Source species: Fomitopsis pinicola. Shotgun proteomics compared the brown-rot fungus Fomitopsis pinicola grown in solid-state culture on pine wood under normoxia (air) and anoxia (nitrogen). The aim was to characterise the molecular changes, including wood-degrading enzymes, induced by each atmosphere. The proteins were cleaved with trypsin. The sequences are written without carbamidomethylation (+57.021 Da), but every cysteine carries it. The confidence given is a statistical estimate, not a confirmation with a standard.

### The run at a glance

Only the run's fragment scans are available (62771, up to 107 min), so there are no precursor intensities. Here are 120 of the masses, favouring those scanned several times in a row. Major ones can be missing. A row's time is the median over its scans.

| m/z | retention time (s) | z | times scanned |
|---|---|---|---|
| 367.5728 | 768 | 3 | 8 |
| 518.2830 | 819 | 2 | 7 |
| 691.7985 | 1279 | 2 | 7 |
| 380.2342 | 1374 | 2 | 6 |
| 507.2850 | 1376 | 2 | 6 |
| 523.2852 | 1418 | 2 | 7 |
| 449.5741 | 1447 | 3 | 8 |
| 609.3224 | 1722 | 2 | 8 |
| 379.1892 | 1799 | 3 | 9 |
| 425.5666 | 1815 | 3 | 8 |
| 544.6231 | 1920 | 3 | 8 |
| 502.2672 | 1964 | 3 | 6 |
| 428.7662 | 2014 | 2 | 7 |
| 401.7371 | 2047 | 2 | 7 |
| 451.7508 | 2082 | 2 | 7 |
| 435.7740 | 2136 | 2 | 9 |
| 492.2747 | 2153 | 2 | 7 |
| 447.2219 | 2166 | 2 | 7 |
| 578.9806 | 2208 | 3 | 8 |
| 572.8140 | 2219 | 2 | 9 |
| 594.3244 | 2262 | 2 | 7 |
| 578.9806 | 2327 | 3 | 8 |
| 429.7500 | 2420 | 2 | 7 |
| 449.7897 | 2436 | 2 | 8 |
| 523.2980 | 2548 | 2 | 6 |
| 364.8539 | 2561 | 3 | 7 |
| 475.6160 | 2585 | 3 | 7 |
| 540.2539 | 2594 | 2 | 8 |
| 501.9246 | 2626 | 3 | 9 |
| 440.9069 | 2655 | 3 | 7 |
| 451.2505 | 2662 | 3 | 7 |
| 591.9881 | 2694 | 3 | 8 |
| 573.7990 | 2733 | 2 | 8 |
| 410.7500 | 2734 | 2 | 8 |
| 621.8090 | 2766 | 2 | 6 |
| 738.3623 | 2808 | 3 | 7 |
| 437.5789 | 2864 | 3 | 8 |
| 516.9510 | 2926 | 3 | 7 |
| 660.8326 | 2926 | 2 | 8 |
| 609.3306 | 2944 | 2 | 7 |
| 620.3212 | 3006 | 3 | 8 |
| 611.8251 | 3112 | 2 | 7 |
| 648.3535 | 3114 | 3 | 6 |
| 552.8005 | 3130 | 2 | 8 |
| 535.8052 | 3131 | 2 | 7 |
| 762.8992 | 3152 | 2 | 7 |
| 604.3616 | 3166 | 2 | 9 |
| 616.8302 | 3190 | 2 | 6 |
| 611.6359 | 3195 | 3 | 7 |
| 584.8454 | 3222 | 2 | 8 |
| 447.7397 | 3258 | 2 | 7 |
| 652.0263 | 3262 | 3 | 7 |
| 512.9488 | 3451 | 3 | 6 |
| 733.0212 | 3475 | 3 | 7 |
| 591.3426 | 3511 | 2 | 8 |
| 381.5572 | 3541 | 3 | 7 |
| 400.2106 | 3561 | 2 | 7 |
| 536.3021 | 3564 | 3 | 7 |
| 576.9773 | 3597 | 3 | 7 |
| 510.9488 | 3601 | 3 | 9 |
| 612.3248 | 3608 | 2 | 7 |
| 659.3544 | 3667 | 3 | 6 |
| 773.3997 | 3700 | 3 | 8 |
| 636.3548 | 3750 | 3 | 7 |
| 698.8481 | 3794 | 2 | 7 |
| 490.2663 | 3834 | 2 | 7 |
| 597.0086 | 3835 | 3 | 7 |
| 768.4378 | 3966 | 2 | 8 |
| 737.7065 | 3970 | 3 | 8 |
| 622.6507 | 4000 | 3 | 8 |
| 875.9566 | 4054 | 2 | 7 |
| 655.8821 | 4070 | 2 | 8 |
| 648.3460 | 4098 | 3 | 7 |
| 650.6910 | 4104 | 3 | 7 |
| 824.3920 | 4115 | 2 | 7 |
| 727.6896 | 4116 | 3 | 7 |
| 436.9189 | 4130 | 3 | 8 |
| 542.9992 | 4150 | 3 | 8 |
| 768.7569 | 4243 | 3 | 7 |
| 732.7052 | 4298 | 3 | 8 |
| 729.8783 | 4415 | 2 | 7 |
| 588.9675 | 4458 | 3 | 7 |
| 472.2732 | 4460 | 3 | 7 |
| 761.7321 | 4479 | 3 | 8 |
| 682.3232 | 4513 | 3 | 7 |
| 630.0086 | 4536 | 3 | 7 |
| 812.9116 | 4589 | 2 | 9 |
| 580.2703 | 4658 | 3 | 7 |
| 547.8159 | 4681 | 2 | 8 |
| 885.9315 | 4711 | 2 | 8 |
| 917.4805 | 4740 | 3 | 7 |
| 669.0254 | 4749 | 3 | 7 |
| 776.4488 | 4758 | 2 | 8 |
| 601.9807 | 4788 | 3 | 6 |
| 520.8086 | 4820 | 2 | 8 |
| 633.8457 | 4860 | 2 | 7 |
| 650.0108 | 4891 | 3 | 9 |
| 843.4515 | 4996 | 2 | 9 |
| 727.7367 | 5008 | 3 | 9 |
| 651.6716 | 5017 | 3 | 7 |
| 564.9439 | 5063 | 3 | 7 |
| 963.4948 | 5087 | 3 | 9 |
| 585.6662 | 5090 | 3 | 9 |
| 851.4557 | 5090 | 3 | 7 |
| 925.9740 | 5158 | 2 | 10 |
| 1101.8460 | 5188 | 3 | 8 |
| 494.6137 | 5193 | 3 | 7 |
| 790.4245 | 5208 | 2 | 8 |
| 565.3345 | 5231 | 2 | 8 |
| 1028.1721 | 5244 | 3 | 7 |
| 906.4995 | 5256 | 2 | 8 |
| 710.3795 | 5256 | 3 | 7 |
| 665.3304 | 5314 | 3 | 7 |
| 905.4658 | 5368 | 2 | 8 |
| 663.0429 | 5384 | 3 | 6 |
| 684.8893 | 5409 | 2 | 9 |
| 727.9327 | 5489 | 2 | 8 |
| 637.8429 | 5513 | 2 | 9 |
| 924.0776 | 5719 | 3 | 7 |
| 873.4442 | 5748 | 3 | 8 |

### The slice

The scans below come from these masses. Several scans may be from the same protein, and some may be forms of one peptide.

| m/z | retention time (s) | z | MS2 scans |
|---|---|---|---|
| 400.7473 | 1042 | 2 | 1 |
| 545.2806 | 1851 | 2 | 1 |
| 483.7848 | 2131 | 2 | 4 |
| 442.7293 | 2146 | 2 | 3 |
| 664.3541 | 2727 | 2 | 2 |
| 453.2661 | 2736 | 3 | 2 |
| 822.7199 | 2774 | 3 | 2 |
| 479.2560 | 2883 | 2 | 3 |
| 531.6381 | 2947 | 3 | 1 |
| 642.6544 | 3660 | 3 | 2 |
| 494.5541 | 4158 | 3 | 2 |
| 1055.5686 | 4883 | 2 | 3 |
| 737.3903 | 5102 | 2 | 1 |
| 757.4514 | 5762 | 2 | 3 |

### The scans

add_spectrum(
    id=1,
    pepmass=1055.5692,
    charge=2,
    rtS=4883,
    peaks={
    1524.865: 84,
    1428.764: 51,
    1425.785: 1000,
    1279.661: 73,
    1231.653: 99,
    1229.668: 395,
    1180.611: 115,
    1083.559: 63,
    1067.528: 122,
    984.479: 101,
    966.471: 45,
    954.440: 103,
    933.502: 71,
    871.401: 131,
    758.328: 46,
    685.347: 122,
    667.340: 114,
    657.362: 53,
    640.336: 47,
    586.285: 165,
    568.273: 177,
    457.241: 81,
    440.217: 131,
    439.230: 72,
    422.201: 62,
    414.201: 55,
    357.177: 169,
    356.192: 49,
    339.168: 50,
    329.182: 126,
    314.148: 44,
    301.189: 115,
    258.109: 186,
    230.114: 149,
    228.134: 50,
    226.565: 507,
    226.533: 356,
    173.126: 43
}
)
Identified fragments: 228.13 internal VQ | 230.11 b3 | 258.11 internal QE | 301.19 a4 | 329.18 b4 | 339.17 internal VQE-H2O | 356.19 internal AGVQ | 357.18 internal VQE | 414.20 internal GVQE | 439.23 b5-H2O | 440.22 b5-NH3 | 457.24 b5 | 568.27 b6-H2O | 586.29 b6 | 657.36 a7 | 667.34 b7-H2O | 685.35 b7 | 1229.67 y11 | 1425.79 y13 | 1524.87 y14
Sequence: TAGVQEVPVPSITDDEILVK (90%)

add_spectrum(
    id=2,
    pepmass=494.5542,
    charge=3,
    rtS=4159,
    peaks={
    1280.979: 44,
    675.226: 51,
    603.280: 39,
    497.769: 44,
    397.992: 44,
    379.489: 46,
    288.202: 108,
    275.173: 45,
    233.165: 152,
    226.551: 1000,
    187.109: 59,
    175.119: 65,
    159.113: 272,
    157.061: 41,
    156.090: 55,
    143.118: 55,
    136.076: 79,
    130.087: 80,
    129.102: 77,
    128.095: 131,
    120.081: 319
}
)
Identified fragments: none
Sequence: no reliable match

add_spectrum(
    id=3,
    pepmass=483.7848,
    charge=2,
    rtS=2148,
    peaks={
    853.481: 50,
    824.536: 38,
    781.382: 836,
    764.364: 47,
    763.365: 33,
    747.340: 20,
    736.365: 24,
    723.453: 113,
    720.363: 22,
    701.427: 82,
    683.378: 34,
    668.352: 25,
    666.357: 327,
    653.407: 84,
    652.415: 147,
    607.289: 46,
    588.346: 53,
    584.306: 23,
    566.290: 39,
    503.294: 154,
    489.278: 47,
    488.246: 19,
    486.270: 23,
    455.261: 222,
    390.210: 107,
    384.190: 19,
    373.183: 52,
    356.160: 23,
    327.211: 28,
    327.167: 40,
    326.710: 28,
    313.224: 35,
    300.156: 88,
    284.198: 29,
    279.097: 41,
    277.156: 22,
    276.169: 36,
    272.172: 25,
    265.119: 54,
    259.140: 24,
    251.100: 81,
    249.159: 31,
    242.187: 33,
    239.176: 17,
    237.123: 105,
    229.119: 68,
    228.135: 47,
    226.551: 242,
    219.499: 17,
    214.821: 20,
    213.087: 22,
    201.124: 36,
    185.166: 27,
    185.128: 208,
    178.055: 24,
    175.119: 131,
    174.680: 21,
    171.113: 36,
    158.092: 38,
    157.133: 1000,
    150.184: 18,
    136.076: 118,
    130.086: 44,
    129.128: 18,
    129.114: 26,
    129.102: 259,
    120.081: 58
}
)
Identified fragments: 129.10 y1-H2O | 130.09 y1-NH3 | 171.11 b2 | 228.14 y4++ | 284.20 b3 | 455.26 y4 | 566.29 y5-H2O | 584.31 y5 | 683.38 y6 | 853.48 y8
Sequence: LGLVEPPNK (90%)
Probably mixed in: AIDYLNTR/2 at m/z 483.26, with 175.12 y1 | 185.13 b2 | 276.17 y2 | 300.16 b3 | 390.21 y3 | 503.29 y4 | 666.36 y5 | 781.38 y6

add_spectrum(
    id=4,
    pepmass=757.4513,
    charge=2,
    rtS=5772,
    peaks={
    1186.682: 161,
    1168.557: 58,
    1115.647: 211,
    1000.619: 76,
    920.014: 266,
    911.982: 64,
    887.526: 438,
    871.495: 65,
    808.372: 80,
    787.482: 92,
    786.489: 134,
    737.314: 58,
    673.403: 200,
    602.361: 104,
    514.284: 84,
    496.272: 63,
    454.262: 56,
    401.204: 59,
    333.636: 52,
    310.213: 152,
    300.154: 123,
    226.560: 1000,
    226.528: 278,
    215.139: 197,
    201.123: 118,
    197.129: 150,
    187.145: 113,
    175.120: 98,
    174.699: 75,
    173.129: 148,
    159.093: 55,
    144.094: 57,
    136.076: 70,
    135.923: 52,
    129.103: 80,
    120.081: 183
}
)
Identified fragments: none
Sequence: unknown

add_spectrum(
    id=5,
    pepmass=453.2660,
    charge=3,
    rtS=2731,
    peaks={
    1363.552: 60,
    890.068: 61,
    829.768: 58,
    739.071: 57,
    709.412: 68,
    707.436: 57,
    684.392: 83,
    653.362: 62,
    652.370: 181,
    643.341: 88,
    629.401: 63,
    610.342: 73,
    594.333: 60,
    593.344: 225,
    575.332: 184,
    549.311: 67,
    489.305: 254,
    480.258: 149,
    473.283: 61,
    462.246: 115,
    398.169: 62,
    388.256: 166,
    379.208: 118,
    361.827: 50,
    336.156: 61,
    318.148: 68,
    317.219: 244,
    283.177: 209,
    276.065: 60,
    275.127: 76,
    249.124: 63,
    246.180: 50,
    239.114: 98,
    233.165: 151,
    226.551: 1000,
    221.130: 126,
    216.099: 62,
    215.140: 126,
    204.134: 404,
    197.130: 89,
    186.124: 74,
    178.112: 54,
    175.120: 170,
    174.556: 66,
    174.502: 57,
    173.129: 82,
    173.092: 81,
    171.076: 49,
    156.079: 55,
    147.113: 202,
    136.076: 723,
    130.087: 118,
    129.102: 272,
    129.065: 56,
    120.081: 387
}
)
Identified fragments: 129.10 y1-H2O | 130.09 y1-NH3 | 136.08 imm. Y | 147.11 y1 | 186.12 y2-H2O | 204.13 y2 | 317.22 y3 | 318.15 internal YTA-H2O | 336.16 internal YTA | 379.21 b3 | 388.26 y4 | 462.25 b4-H2O | 480.26 b4 | 489.31 y5 | 575.33 b5-H2O | 593.34 b5 | 652.37 y6
Sequence: IQHTLIYTALGK (99%)

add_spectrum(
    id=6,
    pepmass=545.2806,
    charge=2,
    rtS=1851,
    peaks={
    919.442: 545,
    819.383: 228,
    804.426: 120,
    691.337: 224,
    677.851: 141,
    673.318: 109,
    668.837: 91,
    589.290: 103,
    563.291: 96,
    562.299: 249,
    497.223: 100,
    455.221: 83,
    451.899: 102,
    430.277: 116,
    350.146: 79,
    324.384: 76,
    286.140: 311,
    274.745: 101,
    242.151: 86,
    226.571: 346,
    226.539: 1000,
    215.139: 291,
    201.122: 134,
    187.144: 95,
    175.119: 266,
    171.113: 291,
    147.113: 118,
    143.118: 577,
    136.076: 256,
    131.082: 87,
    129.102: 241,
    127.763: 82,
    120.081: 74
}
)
Identified fragments: 143.12 a2 | 171.11 b2 | 175.12 y1 | 286.14 b3 | 562.30 y6 | 691.34 y7 | 804.43 y8 | 919.44 y9
Sequence: AVDLESAASAR (99%)

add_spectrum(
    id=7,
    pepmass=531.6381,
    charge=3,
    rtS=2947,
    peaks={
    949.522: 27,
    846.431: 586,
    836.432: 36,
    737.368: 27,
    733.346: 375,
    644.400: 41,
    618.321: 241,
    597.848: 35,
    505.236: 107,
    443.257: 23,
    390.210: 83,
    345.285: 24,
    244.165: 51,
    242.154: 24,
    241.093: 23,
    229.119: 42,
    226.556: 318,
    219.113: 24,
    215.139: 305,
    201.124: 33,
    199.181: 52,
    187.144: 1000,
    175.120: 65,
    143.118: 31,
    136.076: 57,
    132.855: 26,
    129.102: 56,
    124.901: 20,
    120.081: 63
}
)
Identified fragments: 129.10 y1-H2O | 187.14 a2 | 215.14 b2 | 244.17 y2 | 644.40 y6 | 737.37 b8 | 836.43 b9 | 949.52 b10
Sequence: TLAAHGADVLLVTSPK (90%)
Probably mixed in: TLLDIDNTR/2 at m/z 530.79, with 175.12 y1 | 390.21 y3 | 505.24 y4 | 618.32 y5 | 733.35 y6 | 846.43 y7

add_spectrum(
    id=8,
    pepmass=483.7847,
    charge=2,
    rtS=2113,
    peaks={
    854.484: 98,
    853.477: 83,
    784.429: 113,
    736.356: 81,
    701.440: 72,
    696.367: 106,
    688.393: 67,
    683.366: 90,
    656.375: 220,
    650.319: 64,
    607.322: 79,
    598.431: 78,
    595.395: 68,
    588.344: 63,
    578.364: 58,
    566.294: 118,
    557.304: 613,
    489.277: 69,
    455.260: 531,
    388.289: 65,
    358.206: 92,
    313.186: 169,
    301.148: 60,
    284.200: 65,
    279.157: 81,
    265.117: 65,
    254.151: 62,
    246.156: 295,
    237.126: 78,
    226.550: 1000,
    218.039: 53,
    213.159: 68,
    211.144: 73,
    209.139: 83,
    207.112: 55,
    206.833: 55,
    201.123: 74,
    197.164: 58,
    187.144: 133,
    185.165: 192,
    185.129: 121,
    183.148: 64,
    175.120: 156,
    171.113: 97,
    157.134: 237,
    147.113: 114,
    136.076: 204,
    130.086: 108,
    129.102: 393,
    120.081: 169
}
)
The same precursor as scan 3. The peaks in common include scan 3's b2, b3, y4, y6 and y8.
Identified fragments: 129.10 y1-H2O | 130.09 y1-NH3 | 147.11 y1 | 171.11 b2 | 284.20 b3 | 358.21 y3 | 455.26 y4 | 566.29 y5-H2O | 683.37 y6 | 688.39 b7-H2O | 853.48 y8
Sequence: LGLVEPPNK (99%)
Probably mixed in: ALQVPVDAR/2 at m/z 484.78, with 175.12 y1 | 185.13 b2 | 246.16 y2 | 313.19 b3 | 557.30 y5 | 656.38 y6 | 784.43 y7

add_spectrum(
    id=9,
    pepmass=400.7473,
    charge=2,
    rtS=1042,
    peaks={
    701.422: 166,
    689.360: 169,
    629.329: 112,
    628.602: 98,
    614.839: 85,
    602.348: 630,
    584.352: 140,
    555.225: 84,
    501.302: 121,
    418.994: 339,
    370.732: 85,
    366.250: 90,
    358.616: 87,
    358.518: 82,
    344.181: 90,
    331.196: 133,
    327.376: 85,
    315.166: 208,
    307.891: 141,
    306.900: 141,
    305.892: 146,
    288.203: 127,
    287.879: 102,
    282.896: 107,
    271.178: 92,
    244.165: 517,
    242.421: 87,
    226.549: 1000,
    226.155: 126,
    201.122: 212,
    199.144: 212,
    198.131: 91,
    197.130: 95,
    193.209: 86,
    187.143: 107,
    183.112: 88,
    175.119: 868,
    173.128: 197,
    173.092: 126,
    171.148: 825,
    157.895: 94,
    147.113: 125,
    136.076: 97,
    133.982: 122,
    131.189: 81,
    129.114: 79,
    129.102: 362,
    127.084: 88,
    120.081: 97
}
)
Identified fragments: 129.10 y1-H2O | 147.11 y1 | 171.15 a2 | 199.14 b2 | 226.16 y2-H2O | 244.17 y2 | 331.20 y3 | 501.30 y5 | 602.35 y6 | 701.42 y7
Sequence: VVTVASPK (99%)

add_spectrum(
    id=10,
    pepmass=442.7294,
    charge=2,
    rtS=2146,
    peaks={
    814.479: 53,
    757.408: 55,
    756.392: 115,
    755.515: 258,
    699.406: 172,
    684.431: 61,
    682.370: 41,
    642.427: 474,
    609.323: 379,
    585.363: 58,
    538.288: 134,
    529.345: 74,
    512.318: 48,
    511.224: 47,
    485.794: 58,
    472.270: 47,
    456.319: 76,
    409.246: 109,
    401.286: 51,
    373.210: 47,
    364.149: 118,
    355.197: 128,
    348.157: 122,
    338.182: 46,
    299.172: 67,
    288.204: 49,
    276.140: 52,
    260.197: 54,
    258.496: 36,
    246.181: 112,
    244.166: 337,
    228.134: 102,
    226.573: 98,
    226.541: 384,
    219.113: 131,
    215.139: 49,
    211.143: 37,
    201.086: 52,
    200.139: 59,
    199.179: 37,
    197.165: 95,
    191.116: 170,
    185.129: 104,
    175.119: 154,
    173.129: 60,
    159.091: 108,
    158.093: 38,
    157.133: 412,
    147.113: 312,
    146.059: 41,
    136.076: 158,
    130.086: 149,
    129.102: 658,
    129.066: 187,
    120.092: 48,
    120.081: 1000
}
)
Identified fragments: 120.08 imm. F | 129.07 b2 | 129.10 y1-H2O | 130.09 y1-NH3 | 136.08 imm. Y | 147.11 y1 | 246.18 y2 | 348.16 internal FAE | 364.15 internal AEY | 409.25 y3 | 538.29 y4 | 609.32 y5 | 756.39 y6
Sequence: GAFAEYVK (99%)
Probably mixed in: ALNLVEPK/2 at m/z 442.27, with 185.13 b2 | 244.17 y2 | 299.17 b3 | 373.21 y3 | 585.36 y5 | 699.41 y6

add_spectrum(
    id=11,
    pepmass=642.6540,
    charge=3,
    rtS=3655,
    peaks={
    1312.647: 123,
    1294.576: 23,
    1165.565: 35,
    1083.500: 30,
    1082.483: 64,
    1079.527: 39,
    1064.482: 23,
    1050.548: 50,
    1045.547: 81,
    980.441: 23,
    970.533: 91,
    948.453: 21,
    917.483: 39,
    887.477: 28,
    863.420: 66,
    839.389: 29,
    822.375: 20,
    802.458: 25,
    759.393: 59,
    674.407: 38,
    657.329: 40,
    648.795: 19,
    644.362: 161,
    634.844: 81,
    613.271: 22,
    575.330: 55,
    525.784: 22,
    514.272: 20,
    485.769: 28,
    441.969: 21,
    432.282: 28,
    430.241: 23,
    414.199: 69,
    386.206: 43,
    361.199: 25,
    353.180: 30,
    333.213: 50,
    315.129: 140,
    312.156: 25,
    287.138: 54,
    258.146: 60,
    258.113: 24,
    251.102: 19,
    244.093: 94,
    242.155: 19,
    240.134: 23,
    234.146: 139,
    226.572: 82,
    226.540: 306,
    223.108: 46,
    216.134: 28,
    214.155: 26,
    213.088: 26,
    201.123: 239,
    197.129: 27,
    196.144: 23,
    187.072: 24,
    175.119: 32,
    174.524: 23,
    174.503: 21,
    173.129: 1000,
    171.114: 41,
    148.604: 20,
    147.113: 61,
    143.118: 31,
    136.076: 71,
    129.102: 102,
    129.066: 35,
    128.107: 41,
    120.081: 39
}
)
Identified fragments: 120.08 imm. F | 129.07 internal GA | 129.10 y1-H2O | 136.08 imm. Y | 143.12 internal LG-CO | 147.11 y1 | 171.11 internal LG | 173.13 a2 | 187.07 internal AD | 201.12 b2 | 213.09 internal DP | 216.13 y2-H2O | 234.15 y2 | 240.13 b3-H2O | 244.09 internal GAD | 258.15 b3 | 312.16 internal PDV | 315.13 internal GADA | 333.21 y3 | 432.28 y4 | 525.78 y9++ | 644.36 y6 | 759.39 y7 | 863.42 y16++ | 887.48 y8 | 1050.55 y9 | 1165.57 y10 | 1312.65 y11
Sequence: SLGADAVFDYKDPDVVSK (99%)

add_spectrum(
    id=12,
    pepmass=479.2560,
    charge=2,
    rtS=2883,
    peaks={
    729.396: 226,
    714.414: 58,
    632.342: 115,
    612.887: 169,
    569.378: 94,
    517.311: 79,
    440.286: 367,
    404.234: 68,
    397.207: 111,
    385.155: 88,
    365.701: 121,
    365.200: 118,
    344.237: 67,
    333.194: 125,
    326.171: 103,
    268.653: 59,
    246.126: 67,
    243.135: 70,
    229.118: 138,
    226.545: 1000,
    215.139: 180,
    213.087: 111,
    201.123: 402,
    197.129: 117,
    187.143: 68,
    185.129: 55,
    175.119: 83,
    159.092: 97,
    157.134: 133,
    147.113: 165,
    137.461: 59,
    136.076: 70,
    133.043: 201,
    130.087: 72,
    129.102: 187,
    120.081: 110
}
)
Identified fragments: 129.10 y1-H2O | 130.09 y1-NH3 | 147.11 y1 | 159.09 imm. W | 201.12 a2 | 229.12 b2 | 326.17 b3 | 333.19 y2 | 365.20 y6++ | 397.21 internal PDLA | 404.23 y3 | 517.31 y4 | 632.34 y5 | 729.40 y6
Sequence: VEPDLAWK (99%)

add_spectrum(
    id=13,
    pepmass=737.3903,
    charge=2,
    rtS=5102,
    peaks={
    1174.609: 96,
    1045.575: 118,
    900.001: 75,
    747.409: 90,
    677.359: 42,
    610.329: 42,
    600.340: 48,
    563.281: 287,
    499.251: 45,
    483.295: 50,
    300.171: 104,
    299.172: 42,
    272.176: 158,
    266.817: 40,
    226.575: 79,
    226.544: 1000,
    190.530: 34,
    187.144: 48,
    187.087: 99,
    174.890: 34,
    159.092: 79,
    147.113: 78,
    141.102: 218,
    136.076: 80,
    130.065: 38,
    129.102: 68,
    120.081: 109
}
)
Identified fragments: 120.08 imm. F | 129.10 y1-H2O | 147.11 y1 | 159.09 imm. W | 272.18 a2 | 299.17 internal GGLA | 300.17 b2 | 563.28 y5 | 747.41 y7 | 1045.58 y11 | 1174.61 y12
Sequence: LWEGGLAAIPDGFK (90%)

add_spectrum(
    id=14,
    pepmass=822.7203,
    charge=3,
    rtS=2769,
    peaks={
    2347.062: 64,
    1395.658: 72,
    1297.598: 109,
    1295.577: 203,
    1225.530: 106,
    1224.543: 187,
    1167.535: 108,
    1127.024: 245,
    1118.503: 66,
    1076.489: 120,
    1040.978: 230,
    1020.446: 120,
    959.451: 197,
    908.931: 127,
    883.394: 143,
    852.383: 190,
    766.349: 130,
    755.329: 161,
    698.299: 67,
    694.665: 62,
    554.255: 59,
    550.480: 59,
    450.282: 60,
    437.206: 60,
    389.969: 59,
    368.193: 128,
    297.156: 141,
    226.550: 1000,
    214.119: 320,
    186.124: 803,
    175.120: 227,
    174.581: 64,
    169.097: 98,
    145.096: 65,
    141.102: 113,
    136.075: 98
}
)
Identified fragments: 136.08 imm. Y | 175.12 y1 | 186.12 a2 | 214.12 b2 | 297.16 b3-H2O | 368.19 b4-H2O | 437.21 internal TAYT | 554.26 y4 | 698.30 y6 | 755.33 y7 | 766.35 y14++ | 852.38 y16++ | 883.39 y8 | 908.93 y17++ | 959.45 y18++ | 1020.45 y9 | 1040.98 y19++ | 1076.49 y20++ | 1118.50 y21-NH3++ | 1127.02 y21++ | 1167.54 y10 | 1224.54 y11 | 1295.58 y12
Sequence: NVTAYTIGDHVAGFHQGGSYTDR (99%)

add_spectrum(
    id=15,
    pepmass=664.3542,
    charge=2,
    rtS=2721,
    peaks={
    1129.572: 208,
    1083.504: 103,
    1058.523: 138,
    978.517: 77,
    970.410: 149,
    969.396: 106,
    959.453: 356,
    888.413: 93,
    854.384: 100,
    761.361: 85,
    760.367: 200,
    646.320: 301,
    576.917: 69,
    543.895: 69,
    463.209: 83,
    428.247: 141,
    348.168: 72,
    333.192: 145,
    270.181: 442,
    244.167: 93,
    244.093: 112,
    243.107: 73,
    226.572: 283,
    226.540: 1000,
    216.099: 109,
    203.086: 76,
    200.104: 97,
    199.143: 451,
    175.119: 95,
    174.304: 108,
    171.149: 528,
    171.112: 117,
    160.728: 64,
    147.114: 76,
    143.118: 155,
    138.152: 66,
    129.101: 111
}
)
Identified fragments: 129.10 y1-H2O | 143.12 internal VA-CO | 147.11 y1 | 171.11 internal VA | 171.15 a2 | 199.14 b2 | 200.10 internal AQ | 243.11 internal QN | 270.18 b3 | 333.19 y2 | 646.32 y5 | 760.37 y6 | 888.41 y7 | 959.45 y8 | 1058.52 y9 | 1129.57 y10
Sequence: VVAVAQNPTDWK (99%)

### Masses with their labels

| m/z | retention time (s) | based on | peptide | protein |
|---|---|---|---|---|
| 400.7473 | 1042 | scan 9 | VVTVASPK | a variant or close relative of Enoyl reductase (ER) domain-containing protein (S8FKA1) |
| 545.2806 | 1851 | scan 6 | AVDLESAASAR | CoA-transferase family III (S8EFU4) |
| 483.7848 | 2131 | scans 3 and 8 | LGLVEPPNK | Enoyl reductase (ER) domain-containing protein (S8FKA1) |
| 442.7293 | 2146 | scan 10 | GAFAEYVK | Enoyl reductase (ER) domain-containing protein (S8FKA1) |
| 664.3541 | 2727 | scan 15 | VVAVAQNPTDWK | Enoyl reductase (ER) domain-containing protein (S8FKA1) |
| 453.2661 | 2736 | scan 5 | IQHTLIYTALGK | Enoyl reductase (ER) domain-containing protein (S8FKA1) |
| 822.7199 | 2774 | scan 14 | NVTAYTIGDHVAGFHQGGSYTDR | Enoyl reductase (ER) domain-containing protein (S8FKA1) |
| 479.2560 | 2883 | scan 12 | VEPDLAWK | Enoyl reductase (ER) domain-containing protein (S8FKA1) |
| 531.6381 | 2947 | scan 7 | TLAAHGADVLLVTSPK | CoA-transferase family III (S8EFU4) |
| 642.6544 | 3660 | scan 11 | SLGADAVFDYKDPDVVSK | Enoyl reductase (ER) domain-containing protein (S8FKA1) |
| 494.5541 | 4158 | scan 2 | not assigned | - |
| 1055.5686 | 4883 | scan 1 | TAGVQEVPVPSITDDEILVK | Enoyl reductase (ER) domain-containing protein (S8FKA1) |
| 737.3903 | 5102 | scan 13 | LWEGGLAAIPDGFK | Enoyl reductase (ER) domain-containing protein (S8FKA1) |
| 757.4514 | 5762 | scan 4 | not assigned | - |

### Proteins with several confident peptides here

- Scans 1, 3, 5, 8, 9, 10, 11, 12, 13, 14 and 15: 10 peptides of Enoyl reductase (ER) domain-containing protein (FOMPIDRAFT_1031239, S8FKA1, Fomitopsis schrenkii) or of its close relatives.
- Scans 6 and 7: 2 peptides of CoA-transferase family III (FOMPIDRAFT_1160610, S8EFU4, Fomitopsis schrenkii). These scans cover residues 151-161 and 232-247 of its 498 residues.